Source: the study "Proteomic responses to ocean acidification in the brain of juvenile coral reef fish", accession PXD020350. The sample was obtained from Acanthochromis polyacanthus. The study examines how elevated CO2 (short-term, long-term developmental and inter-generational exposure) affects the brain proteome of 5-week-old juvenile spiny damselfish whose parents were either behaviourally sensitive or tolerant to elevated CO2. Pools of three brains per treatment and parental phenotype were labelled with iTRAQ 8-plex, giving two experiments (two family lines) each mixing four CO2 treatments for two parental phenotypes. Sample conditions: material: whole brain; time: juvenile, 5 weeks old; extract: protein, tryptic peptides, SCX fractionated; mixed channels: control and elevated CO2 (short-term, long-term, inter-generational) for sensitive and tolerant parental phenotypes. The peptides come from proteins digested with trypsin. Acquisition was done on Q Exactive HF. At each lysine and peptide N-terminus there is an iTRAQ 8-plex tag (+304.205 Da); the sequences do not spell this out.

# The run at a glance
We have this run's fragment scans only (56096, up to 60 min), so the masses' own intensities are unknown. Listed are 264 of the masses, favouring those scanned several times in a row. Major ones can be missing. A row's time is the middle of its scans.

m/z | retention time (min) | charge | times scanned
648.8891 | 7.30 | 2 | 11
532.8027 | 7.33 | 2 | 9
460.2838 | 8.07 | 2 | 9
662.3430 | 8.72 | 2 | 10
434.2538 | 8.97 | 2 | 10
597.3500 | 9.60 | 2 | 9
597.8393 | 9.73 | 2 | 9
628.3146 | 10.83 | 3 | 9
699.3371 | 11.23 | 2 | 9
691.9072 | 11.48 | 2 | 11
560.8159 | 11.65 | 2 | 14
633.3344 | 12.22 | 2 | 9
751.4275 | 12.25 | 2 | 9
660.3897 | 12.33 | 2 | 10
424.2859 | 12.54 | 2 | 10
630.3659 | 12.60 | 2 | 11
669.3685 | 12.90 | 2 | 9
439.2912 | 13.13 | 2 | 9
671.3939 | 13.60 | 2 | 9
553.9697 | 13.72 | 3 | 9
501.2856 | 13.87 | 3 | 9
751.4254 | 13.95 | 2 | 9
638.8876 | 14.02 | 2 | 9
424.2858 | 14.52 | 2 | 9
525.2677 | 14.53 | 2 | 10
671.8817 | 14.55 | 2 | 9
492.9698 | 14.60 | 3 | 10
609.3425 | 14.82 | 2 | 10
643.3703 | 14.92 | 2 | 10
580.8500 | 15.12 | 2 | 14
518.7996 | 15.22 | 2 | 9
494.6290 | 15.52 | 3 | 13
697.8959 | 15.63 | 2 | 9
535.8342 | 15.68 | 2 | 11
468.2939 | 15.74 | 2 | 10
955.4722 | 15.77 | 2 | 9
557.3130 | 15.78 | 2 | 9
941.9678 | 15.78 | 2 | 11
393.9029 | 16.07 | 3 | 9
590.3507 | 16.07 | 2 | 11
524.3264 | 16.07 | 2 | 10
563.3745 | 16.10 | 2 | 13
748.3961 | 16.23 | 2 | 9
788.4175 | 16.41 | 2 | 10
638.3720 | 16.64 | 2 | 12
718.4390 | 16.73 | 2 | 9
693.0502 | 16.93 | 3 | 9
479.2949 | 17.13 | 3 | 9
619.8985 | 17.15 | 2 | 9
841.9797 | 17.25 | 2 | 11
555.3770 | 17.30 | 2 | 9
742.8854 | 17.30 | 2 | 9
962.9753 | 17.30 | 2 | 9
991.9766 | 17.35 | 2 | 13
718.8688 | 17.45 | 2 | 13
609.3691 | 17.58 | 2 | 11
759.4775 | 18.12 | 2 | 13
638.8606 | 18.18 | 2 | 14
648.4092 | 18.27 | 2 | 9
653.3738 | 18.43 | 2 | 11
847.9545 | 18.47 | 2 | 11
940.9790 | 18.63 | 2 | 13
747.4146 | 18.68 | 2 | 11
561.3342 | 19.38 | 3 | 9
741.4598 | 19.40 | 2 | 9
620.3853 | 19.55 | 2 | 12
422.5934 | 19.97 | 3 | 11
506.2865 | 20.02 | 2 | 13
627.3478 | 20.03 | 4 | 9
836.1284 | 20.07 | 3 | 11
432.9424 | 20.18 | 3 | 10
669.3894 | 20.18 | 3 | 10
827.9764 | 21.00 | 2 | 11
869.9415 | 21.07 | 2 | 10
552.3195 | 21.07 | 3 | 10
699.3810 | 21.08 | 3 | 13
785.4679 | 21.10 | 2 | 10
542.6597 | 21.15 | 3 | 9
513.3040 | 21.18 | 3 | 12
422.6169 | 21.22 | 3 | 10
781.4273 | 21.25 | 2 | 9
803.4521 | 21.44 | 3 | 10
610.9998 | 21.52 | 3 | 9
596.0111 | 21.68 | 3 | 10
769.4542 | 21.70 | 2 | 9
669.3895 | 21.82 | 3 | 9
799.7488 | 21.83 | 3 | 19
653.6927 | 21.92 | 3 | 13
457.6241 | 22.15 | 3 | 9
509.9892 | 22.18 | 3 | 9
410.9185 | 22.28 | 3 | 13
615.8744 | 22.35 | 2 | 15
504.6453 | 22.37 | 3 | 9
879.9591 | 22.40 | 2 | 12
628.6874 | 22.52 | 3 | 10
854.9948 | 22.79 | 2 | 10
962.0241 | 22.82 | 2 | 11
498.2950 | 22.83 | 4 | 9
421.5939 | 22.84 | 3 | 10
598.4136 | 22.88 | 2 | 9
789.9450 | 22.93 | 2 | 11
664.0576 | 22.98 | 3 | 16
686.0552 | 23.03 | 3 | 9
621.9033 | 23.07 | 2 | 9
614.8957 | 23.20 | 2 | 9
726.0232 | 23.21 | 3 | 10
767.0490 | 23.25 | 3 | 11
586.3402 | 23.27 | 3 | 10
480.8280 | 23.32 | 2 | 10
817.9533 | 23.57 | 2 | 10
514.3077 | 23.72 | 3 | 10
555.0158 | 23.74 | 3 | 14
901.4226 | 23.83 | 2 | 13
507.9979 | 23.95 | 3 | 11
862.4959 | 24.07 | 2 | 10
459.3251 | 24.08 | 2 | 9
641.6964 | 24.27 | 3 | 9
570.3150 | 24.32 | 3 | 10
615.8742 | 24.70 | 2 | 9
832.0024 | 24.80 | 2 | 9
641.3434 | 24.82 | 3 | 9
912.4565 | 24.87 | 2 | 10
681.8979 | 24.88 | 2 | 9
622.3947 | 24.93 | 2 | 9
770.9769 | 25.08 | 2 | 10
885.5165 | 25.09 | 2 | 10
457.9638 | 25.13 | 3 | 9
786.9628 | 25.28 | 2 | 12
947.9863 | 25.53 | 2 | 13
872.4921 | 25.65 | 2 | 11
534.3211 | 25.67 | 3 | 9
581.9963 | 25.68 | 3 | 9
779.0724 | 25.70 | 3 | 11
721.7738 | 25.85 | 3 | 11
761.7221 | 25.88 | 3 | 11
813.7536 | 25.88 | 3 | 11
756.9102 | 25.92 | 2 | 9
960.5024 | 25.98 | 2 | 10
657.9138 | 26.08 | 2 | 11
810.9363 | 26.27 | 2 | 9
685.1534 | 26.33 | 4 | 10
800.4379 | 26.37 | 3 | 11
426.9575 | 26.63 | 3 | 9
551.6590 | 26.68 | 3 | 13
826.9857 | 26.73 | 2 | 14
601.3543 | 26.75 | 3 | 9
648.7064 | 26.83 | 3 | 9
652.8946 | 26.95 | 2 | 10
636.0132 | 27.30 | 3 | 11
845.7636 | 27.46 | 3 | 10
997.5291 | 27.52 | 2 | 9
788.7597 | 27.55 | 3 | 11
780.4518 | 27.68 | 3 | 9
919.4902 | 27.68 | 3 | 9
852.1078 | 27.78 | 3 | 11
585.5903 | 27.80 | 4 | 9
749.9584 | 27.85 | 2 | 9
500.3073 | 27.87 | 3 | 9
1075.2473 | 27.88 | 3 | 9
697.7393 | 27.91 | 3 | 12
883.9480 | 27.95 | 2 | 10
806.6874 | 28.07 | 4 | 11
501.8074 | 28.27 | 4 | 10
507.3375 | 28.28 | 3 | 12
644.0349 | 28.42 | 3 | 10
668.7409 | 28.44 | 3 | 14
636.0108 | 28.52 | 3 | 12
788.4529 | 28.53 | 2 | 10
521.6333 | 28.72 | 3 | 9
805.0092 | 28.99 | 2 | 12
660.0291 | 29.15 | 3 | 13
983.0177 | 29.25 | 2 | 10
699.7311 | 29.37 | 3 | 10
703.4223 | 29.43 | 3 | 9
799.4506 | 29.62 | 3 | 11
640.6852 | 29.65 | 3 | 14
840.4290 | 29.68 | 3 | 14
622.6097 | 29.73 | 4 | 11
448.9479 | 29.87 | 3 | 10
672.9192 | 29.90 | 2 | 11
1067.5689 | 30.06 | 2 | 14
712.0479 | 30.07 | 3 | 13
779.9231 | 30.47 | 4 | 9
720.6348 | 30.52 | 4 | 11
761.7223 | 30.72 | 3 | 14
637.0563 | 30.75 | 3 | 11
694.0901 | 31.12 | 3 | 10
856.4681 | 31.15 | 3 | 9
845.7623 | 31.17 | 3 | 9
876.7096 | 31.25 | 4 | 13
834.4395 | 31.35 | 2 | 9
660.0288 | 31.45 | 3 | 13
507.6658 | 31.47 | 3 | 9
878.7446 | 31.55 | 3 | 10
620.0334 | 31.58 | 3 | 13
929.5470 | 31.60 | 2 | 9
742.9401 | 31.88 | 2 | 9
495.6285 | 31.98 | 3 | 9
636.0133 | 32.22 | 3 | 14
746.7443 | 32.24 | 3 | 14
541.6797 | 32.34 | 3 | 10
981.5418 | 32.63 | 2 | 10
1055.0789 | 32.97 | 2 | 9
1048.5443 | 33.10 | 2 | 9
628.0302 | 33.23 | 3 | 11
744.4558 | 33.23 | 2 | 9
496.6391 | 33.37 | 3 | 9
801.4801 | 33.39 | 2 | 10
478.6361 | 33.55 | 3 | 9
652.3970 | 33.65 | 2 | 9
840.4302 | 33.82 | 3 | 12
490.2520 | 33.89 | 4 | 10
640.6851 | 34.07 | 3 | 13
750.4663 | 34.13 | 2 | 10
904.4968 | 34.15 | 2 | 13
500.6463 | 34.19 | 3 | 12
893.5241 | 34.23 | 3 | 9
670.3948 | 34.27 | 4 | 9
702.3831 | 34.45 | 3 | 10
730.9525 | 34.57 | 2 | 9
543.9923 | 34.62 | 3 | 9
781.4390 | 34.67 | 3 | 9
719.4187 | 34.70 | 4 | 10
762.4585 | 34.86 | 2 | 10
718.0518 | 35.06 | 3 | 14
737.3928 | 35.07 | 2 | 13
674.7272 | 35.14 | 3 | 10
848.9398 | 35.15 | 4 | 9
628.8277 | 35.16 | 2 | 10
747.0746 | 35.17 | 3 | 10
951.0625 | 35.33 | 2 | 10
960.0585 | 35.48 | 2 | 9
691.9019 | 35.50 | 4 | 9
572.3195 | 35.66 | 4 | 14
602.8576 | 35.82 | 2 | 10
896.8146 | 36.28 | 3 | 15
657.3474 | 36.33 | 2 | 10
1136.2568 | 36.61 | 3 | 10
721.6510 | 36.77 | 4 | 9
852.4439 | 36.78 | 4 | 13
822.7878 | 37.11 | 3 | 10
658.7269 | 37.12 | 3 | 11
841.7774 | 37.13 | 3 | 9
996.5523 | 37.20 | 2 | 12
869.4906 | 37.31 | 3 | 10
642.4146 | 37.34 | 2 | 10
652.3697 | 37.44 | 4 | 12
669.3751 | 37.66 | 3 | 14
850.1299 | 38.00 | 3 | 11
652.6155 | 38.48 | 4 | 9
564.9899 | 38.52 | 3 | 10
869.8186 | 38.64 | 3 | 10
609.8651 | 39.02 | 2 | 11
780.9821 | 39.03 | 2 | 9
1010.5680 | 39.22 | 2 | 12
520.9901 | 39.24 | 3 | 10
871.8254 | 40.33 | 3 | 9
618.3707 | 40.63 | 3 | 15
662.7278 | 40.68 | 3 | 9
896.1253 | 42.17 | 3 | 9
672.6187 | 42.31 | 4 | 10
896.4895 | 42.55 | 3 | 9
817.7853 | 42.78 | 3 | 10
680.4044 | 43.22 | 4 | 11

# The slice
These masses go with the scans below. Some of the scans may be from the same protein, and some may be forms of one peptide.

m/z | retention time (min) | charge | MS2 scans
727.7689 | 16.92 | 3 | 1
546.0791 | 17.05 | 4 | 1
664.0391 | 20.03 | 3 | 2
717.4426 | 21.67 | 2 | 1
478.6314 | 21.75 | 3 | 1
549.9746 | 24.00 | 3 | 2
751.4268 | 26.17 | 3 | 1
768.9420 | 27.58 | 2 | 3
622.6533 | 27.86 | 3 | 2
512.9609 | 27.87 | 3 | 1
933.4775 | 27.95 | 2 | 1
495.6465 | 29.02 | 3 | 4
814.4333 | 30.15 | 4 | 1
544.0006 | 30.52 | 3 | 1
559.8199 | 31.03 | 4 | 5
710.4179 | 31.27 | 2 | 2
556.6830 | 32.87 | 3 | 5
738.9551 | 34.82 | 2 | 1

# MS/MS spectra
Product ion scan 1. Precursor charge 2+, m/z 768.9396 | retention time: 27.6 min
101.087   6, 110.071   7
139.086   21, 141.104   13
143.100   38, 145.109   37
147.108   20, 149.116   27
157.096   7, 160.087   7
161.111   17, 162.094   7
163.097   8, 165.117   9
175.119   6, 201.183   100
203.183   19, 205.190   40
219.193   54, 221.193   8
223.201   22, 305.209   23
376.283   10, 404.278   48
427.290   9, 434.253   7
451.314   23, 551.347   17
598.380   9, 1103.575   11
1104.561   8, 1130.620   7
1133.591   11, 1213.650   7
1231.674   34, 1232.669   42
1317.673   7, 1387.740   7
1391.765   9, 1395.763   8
Rank 1: VFMQEFK (95%)
Protein: Arp2/3 complex 34 kDa subunit (A0A3Q1EFI1)
What each peak is:
305.209 → intact tag
376.283 → a1
404.278 → b1
451.314 → y1
551.347 → b2
598.380 → y2
1133.591 → y6

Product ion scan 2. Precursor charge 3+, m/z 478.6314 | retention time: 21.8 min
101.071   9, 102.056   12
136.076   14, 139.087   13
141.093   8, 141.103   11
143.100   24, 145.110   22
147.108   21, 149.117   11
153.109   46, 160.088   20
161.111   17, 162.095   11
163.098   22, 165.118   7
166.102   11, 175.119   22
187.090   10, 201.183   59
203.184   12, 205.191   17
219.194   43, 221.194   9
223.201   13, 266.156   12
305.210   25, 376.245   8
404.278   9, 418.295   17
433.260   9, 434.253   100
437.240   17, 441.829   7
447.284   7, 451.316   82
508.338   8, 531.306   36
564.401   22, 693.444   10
Rank 1: EPPLELK (98%)
Protein: Arp2/3 complex 34 kDa subunit (A0A3Q1EFI1)
What each peak is:
102.056 → imm. E
305.210 → intact tag
434.253 → b1
437.240 → int. PPLE
451.316 → y1
531.306 → b2
564.401 → y2
693.444 → y3

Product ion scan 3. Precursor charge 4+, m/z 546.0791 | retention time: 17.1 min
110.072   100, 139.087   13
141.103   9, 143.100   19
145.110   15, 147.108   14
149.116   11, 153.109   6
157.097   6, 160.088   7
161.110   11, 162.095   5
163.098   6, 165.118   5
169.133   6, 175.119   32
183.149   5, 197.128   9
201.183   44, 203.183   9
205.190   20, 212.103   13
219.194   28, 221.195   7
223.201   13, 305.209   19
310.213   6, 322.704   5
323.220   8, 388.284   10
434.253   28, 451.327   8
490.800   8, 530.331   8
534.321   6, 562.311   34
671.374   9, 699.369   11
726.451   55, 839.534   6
Rank 1: EQHPNKIPVIIER (99%)
Protein: Microtubule-associated protein 1 light chain 3 alpha (A0A3Q1EM91)
What each peak is:
110.072 → imm. H
169.133 → int. PV-28
175.119 → y1
197.128 → int. PV
212.103 → int. PN
310.213 → int. IPV
434.253 → b1
530.331 → y4
534.321 → a2
562.311 → b2
671.374 → a3
699.369 → b3
726.451 → y6
839.534 → y7

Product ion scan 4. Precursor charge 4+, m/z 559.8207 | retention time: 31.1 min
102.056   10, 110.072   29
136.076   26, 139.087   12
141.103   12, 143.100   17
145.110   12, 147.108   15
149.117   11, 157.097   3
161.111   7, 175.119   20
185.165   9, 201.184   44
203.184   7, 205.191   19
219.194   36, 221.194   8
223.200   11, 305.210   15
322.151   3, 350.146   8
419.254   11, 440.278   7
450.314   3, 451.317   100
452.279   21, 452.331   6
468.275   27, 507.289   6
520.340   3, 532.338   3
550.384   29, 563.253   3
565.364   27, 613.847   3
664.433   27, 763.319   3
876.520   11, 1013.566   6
Rank 1: FLVPDHVNMSELVK (99%)
Protein: Microtubule-associated protein 1 light chain 3 alpha (A0A3Q1EM91)
What each peak is:
102.056 → imm. E
110.072 → imm. H
305.210 → intact tag
350.146 → int. PDH
440.278 → y5^2+
451.317 → y1
452.279 → b1
507.289 → b6^2+
550.384 → y2
563.253 → int. PDHVN
565.364 → b2
613.847 → b8^2+
664.433 → b3
876.520 → b5
1013.566 → b6

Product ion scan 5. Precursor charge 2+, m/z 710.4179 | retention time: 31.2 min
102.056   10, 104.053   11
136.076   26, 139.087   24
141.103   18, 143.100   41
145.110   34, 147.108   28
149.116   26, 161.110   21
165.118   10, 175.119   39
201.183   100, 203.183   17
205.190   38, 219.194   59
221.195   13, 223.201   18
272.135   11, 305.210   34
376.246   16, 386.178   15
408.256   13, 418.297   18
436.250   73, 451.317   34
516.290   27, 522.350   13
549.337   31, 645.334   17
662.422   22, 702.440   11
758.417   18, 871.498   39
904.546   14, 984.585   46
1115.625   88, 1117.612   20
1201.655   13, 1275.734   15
Rank 1: MILLEINNR (99%)
Protein: Arp2/3 complex 34 kDa subunit (A0A3Q1EFI1)
What each peak is:
102.056 → imm. E
104.053 → imm. M
175.119 → y1
272.135 → y2-17
305.210 → intact tag
386.178 → y3-17
408.256 → a1
436.250 → b1
516.290 → y4
549.337 → b2
645.334 → y5
662.422 → b3
758.417 → y6
871.498 → y7
904.546 → b5
984.585 → y8

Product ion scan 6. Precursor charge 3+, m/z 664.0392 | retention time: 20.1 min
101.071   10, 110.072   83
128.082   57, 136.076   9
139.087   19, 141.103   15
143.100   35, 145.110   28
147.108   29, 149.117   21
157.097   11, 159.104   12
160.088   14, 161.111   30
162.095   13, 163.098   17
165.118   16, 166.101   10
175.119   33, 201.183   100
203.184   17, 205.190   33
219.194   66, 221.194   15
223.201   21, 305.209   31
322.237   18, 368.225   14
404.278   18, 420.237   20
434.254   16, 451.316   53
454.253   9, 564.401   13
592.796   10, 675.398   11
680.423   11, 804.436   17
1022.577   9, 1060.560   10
Rank 1: ELQEHGADELLK (99%)
Protein: Arp2/3 complex 34 kDa subunit (A0A3Q1EFI1)
What each peak is:
101.071 → imm. Q
110.072 → imm. H
305.209 → intact tag
434.254 → b1
451.316 → y1
564.401 → y2
592.796 → b8^2+
675.398 → b3
804.436 → b4

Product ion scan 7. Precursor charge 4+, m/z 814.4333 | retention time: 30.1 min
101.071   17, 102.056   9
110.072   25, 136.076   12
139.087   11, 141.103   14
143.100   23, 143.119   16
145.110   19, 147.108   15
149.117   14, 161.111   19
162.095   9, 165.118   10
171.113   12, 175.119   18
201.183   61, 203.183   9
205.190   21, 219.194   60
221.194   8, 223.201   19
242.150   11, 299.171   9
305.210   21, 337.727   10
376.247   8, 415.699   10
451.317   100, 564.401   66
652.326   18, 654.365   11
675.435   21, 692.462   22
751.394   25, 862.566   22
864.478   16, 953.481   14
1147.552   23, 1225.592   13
Rank 1: SMEVILSSRPQEEDSEGDVGLQLK (90%)
Protein: Galectin (A0A3Q1F4T2)
What each peak is:
101.071 → imm. Q
102.056 → imm. E
143.119 → int. GL-28
171.113 → int. GL
242.150 → int. LQ
299.171 → int. GLQ
305.210 → intact tag
451.317 → y1
564.401 → y2
652.326 → b3
654.365 → b9^2+
675.435 → y3-17
692.462 → y3
751.394 → b4
862.566 → y5
864.478 → b5
953.481 → b14^2+
1147.552 → b18^2+
1225.592 → b20^2+

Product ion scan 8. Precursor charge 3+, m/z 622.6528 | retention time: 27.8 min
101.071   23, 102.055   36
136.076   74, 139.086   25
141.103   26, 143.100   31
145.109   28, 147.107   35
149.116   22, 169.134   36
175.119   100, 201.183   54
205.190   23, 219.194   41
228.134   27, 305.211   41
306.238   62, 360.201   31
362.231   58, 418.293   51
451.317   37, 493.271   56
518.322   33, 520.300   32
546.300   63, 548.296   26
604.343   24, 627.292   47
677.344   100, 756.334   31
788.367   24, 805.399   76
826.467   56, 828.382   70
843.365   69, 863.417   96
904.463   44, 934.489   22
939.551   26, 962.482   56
Rank 1: GWEEGVVQMSVGQR (99%)
Protein: peptidylprolyl isomerase (A0A3Q1GQV0)
What each peak is:
101.071 → imm. Q
102.055 → imm. E
175.119 → y1
305.211 → intact tag
360.201 → y3
362.231 → b1
493.271 → y9-18^2+
546.300 → y5
677.344 → b3
788.367 → y7-17
805.399 → y7
863.417 → b5
904.463 → y8
934.489 → a6
962.482 → b6
Looks chimeric with: GMYDGPVSEFSMSR (3+), giving y5 627.292, y6 756.334, b5 828.382, y7 843.365

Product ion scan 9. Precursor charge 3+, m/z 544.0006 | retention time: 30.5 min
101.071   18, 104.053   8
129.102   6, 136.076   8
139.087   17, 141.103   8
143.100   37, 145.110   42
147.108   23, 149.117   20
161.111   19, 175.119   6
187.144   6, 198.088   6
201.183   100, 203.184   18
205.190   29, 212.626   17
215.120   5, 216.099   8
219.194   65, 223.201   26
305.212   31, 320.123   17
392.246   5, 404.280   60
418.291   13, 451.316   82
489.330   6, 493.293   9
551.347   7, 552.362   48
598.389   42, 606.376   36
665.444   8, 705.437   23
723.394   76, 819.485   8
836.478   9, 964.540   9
Rank 1: VFGDLQLTK at M+1 (99%)
Protein: Galectin (A0A3Q1F4T2)
What each peak is:
101.071 → imm. Q
305.212 → intact tag
320.123 → int. FGD
404.280 → b1
451.316 → y1
551.347 → b2
552.362 → y2
665.444 → y3
723.394 → b4
836.478 → b5
964.540 → b6

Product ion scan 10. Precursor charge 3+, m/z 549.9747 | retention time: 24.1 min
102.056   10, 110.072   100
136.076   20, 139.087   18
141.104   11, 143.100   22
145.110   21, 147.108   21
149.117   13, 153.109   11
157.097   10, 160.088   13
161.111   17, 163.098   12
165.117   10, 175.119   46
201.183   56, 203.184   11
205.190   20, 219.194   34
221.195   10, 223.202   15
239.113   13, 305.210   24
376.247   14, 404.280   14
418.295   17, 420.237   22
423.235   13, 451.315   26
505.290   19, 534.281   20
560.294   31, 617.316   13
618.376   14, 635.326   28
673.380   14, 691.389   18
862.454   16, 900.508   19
Rank 1: DNTINLIHTFR (99%)
Protein: Arp2/3 complex 34 kDa subunit (A0A3Q1EFI1)
What each peak is:
110.072 → imm. H
175.119 → y1
305.210 → intact tag
420.237 → b1
423.235 → y3
534.281 → b2
560.294 → y4
617.316 → b3-18
635.326 → b3
673.380 → y5
862.454 → b5
900.508 → y7

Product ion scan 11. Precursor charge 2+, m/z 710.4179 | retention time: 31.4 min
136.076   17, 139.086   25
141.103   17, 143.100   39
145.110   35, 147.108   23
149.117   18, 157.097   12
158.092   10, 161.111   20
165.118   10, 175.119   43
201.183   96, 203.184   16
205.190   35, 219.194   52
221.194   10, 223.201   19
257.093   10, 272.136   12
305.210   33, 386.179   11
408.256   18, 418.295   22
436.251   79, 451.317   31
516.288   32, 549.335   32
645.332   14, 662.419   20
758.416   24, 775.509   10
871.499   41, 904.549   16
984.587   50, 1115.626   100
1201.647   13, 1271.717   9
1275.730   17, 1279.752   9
The same precursor as scan 5 and at about the same time. Shared peaks include that scan's b3, b5, y1, y4, y5, y6, y7 and y8.
Rank 1: MILLEINNR (99%)
Protein: Arp2/3 complex 34 kDa subunit (A0A3Q1EFI1)
What each peak is:
158.092 → y1-17
175.119 → y1
272.136 → y2-17
386.179 → y3-17
408.256 → a1
436.251 → b1
516.288 → y4
549.335 → b2
645.332 → y5
662.419 → b3
758.416 → y6
775.509 → b4
871.499 → y7
904.549 → b5
984.587 → y8

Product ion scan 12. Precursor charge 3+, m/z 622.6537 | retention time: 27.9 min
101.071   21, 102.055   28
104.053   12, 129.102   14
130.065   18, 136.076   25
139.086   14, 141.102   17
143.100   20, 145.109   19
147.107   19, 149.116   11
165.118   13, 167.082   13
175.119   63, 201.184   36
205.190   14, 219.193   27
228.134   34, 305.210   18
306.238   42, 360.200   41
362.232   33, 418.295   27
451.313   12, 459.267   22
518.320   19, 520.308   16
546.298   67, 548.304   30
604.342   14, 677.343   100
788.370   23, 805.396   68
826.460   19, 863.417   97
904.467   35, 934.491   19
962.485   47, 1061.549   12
Same precursor as scan 8 and at about the same time. Shared peaks include scan 8's b3, b5, b6, y1, y3, y5, y7 and y8.
Rank 1: GWEEGVVQMSVGQR (99%)
Protein: peptidylprolyl isomerase (A0A3Q1GQV0)
What each peak is:
101.071 → imm. Q
102.055 → imm. E
104.053 → imm. M
175.119 → y1
228.134 → int. VQ
305.210 → intact tag
360.200 → y3
362.232 → b1
459.267 → y4
520.308 → a2
546.298 → y5
548.304 → b2
677.343 → b3
788.370 → y7-17
805.396 → y7
863.417 → b5
904.467 → y8
934.491 → a6
962.485 → b6
1061.549 → b7

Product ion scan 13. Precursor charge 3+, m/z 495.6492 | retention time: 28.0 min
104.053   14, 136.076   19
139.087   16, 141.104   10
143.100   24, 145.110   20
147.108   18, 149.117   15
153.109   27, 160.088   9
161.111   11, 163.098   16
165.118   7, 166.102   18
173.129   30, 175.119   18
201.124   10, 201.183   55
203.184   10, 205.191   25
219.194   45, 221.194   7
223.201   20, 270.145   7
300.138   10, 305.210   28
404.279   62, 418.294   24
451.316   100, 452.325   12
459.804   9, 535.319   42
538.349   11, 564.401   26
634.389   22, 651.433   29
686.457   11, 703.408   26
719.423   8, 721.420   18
Rank 1: VMVSISLK (99%)
Protein: Arp2/3 complex 34 kDa subunit (A0A3Q1EFI1)
What each peak is:
104.053 → imm. M
305.210 → intact tag
404.279 → b1
451.316 → y1
535.319 → b2
564.401 → y2
634.389 → b3
651.433 → y3
703.408 → b4-18
721.420 → b4

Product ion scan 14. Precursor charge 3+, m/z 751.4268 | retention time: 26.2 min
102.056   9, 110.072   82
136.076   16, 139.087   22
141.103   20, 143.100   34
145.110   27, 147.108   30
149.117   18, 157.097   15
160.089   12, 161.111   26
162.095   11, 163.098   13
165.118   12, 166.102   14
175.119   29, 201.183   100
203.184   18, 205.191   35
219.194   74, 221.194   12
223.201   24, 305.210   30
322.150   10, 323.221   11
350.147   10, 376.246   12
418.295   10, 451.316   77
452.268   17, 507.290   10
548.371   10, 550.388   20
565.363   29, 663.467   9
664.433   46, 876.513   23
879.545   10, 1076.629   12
Relative to scan 4, this peptide measures about 16.00 Da heavier. The peaks in common include that scan's b2, b3, b5, b6^2+, y1 and y2.
Rank 1: FLVPDHVNM[Oxidation]SELVK (98%)
Protein: Microtubule-associated protein 1 light chain 3 alpha (A0A3Q1EM91)
What each peak is:
102.056 → imm. E
110.072 → imm. H
305.210 → intact tag
350.147 → int. PDH
451.316 → y1
507.290 → b6^2+
550.388 → y2
565.363 → b2
663.467 → y3
664.433 → b3
876.513 → b5
879.545 → y5
1076.629 → y7-64

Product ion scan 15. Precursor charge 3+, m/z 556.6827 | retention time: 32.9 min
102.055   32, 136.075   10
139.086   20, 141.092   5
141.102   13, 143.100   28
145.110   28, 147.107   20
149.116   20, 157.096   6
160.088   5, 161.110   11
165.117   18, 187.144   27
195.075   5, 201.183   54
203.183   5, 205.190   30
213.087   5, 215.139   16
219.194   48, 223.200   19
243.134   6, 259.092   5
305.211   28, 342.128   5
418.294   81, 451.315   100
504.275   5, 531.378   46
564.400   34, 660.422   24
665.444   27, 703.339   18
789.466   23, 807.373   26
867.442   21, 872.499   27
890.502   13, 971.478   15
Rank 1: IIEETLTLK (99%)
Protein: Arp2/3 complex 34 kDa subunit (A0A3Q1EFI1)
What each peak is:
102.055 → imm. E
187.144 → int. TL-28
215.139 → int. TL
243.134 → int. IE
259.092 → int. EE
305.211 → intact tag
418.294 → b1
451.315 → y1
531.378 → b2
564.400 → y2
660.422 → b3
665.444 → y3
789.466 → b4
872.499 → b5-18
890.502 → b5

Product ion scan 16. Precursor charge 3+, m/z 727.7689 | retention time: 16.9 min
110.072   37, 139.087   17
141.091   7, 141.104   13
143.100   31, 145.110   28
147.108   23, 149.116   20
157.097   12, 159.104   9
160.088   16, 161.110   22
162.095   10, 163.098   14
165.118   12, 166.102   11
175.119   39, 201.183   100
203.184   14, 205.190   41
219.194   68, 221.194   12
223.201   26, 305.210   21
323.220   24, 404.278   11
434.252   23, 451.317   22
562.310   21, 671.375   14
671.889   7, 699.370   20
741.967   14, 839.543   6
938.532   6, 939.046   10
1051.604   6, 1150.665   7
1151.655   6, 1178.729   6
Same neutral mass as scan 3, at another charge and at about the same time. Recurring here: scan 3's b1, b2, b3, y1 and y7.
Rank 1: EQHPNKIPVIIER (90%)
Protein: Microtubule-associated protein 1 light chain 3 alpha (A0A3Q1EM91)
What each peak is:
110.072 → imm. H
175.119 → y1
305.210 → intact tag
434.252 → b1
562.310 → b2
671.375 → a3
671.889 → b6^2+
699.370 → b3
741.967 → y10^2+
839.543 → y7

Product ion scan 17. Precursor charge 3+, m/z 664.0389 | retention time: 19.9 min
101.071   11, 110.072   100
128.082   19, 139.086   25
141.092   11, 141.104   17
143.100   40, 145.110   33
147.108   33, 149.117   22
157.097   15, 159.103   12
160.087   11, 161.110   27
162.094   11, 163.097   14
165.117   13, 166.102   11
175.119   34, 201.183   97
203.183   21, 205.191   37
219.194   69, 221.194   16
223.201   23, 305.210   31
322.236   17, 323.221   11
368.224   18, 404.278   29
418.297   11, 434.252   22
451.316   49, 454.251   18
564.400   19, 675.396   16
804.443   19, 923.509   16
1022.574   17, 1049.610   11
The same precursor as scan 6 and at about the same time. Shared peaks include scan 6's b1, b3, b4, y1 and y2.
Rank 1: ELQEHGADELLK (99%)
Protein: Arp2/3 complex 34 kDa subunit (A0A3Q1EFI1)
What each peak is:
101.071 → imm. Q
110.072 → imm. H
305.210 → intact tag
434.252 → b1
451.316 → y1
564.400 → y2
675.396 → b3
804.443 → b4
1049.610 → y7

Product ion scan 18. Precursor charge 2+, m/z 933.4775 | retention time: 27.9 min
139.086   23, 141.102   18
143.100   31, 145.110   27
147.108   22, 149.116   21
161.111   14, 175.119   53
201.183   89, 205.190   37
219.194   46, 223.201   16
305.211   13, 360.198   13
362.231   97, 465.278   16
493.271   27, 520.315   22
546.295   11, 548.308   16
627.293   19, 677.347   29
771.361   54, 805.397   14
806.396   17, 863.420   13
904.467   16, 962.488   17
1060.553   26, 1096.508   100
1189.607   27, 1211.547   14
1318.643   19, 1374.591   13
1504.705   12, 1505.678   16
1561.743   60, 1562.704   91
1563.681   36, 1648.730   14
Same neutral mass as scan 12, at another charge and at about the same time. Recurring here: scan 12's b3, b5, b6, y1, y3, y5, y7 and y8.
Rank 1: GWEEGVVQMSVGQR (99%)
Protein: peptidylprolyl isomerase (A0A3Q1GQV0)
What each peak is:
175.119 → y1
305.211 → intact tag
360.198 → y3
362.231 → b1
493.271 → y9-18^2+
520.315 → a2
546.295 → y5
548.308 → b2
677.347 → b3
805.397 → y7
806.396 → b4
863.420 → b5
904.467 → y8
962.488 → b6
1060.553 → y10
1189.607 → b8
1318.643 → y12
1504.705 → y13
Looks chimeric with: GMYDGPVSEFSMSR (2+), giving y5 627.293, b4 771.361, y10 1096.508, y12 1374.591

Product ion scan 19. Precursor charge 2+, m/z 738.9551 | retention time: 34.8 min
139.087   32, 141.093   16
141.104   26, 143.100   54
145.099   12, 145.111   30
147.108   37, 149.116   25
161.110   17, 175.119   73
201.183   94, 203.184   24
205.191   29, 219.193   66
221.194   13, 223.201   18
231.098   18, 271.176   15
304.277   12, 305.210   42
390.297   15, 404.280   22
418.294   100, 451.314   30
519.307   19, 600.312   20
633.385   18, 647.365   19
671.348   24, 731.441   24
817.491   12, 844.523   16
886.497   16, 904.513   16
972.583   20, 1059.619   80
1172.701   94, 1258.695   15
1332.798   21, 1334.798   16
Rank 1: LSQLASLTALR (99%)
Protein: Galectin (A0A3Q1F4T2)
What each peak is:
175.119 → y1
271.176 → y2-17
305.210 → intact tag
390.297 → a1
418.294 → b1
633.385 → b3
731.441 → y7
844.523 → y8
972.583 → y9
1059.619 → y10

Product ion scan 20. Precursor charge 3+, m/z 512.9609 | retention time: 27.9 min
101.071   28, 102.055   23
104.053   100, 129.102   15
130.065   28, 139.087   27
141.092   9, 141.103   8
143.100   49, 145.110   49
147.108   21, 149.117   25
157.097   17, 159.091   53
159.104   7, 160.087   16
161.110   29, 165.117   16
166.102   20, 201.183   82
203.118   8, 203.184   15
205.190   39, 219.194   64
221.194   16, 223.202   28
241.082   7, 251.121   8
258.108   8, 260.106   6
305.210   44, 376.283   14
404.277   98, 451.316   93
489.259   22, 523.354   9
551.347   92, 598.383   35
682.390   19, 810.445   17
The same neutral mass as scan 1, at another charge and at about the same time. Shared peaks include scan 1's b1, b2, y1 and y2.
Rank 1: VFMQEFK (99%)
Protein: Arp2/3 complex 34 kDa subunit (A0A3Q1EFI1)
What each peak is:
101.071 → imm. Q
102.055 → imm. E
104.053 → imm. M
305.210 → intact tag
376.283 → a1
404.277 → b1
451.316 → y1
523.354 → a2
551.347 → b2
598.383 → y2
682.390 → b3
810.445 → b4

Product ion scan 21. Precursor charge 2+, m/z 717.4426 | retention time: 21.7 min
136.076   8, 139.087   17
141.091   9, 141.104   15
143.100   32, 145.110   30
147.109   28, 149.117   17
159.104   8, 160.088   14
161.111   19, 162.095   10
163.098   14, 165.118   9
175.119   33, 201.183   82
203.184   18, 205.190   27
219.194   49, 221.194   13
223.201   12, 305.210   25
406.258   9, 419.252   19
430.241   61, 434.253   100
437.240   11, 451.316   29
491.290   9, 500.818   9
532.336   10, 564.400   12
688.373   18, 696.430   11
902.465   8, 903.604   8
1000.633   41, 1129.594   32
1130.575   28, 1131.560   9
Same neutral mass as scan 2, at another charge and at about the same time. Shared peaks include scan 2's b1, y1 and y2.
Rank 1: EPPLELK (85%)
Protein: Arp2/3 complex 34 kDa subunit (A0A3Q1EFI1)
What each peak is:
305.210 → intact tag
406.258 → a1
434.253 → b1
437.240 → int. PPLE
451.316 → y1
500.818 → y6^2+
564.400 → y2
1000.633 → y6

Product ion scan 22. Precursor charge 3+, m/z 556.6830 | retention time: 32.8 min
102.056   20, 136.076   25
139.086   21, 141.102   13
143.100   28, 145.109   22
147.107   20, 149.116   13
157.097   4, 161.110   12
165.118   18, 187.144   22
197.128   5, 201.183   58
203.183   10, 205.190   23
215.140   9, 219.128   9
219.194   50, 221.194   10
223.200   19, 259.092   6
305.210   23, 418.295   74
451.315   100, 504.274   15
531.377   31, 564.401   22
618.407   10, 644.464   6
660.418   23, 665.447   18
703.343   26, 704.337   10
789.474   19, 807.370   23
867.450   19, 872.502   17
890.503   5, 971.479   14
Same precursor as scan 15 and at about the same time. The peaks in common include that scan's b1, b2, b3, b5, y1, y2 and y3.
Rank 1: IIEETLTLK (99%)
Protein: Arp2/3 complex 34 kDa subunit (A0A3Q1EFI1)
What each peak is:
102.056 → imm. E
305.210 → intact tag
418.295 → b1
451.315 → y1
531.377 → b2
564.401 → y2
660.418 → b3
665.447 → y3
872.502 → b5-18
890.503 → b5

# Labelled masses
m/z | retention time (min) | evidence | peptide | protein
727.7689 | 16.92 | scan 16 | EQHPNKIPVIIER | Microtubule-associated protein 1 light chain 3 alpha (A0A3Q1EM91)
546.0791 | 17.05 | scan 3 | EQHPNKIPVIIER | Microtubule-associated protein 1 light chain 3 alpha (A0A3Q1EM91)
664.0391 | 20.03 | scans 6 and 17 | ELQEHGADELLK | Arp2/3 complex 34 kDa subunit (A0A3Q1EFI1)
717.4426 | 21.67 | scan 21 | EPPLELK | Arp2/3 complex 34 kDa subunit (A0A3Q1EFI1)
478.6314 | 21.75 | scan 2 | EPPLELK | Arp2/3 complex 34 kDa subunit (A0A3Q1EFI1)
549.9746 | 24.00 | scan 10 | DNTINLIHTFR | Arp2/3 complex 34 kDa subunit (A0A3Q1EFI1)
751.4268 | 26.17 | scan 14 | FLVPDHVNM[Oxidation]SELVK | Microtubule-associated protein 1 light chain 3 alpha (A0A3Q1EM91)
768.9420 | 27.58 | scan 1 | VFMQEFK | Arp2/3 complex 34 kDa subunit (A0A3Q1EFI1)
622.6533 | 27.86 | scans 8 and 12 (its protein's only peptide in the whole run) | GWEEGVVQMSVGQR | peptidylprolyl isomerase (A0A3Q1GQV0) (rests on one peptide)
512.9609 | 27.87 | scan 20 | VFMQEFK | Arp2/3 complex 34 kDa subunit (A0A3Q1EFI1)
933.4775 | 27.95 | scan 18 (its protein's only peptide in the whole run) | GWEEGVVQMSVGQR | peptidylprolyl isomerase (A0A3Q1GQV0) (rests on one peptide)
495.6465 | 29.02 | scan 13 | VMVSISLK | Arp2/3 complex 34 kDa subunit (A0A3Q1EFI1)
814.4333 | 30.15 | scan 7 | SMEVILSSRPQEEDSEGDVGLQLK | Galectin (A0A3Q1F4T2)
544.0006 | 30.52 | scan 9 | VFGDLQLTK at M+1 | Galectin (A0A3Q1F4T2)
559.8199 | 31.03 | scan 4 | FLVPDHVNMSELVK | Microtubule-associated protein 1 light chain 3 alpha (A0A3Q1EM91)
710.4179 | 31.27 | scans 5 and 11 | MILLEINNR | Arp2/3 complex 34 kDa subunit (A0A3Q1EFI1)
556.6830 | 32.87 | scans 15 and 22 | IIEETLTLK | Arp2/3 complex 34 kDa subunit (A0A3Q1EFI1)
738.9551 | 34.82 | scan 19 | LSQLASLTALR | Galectin (A0A3Q1F4T2)

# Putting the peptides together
- Scans 1, 2, 5, 6, 10, 11, 13, 15, 17, 20, 21 and 22: 7 peptides of Arp2/3 complex 34 kDa subunit (A0A3Q1EFI1). These scans cover residues 1-18, 55-62, 66-77, 180-186, 204-210 and 238-248 of its 299 residues.
- Scans 3, 4, 14 and 16: 2 peptides of Microtubule-associated protein 1 light chain 3 alpha (A0A3Q1EM91). These scans cover residues 25-37 and 52-65 of its 124 residues.
- Scans 7, 9 and 19: 3 peptides of Galectin (A0A3Q1F4T2). These scans cover residues 38-61 and 124-143 of its 145 residues.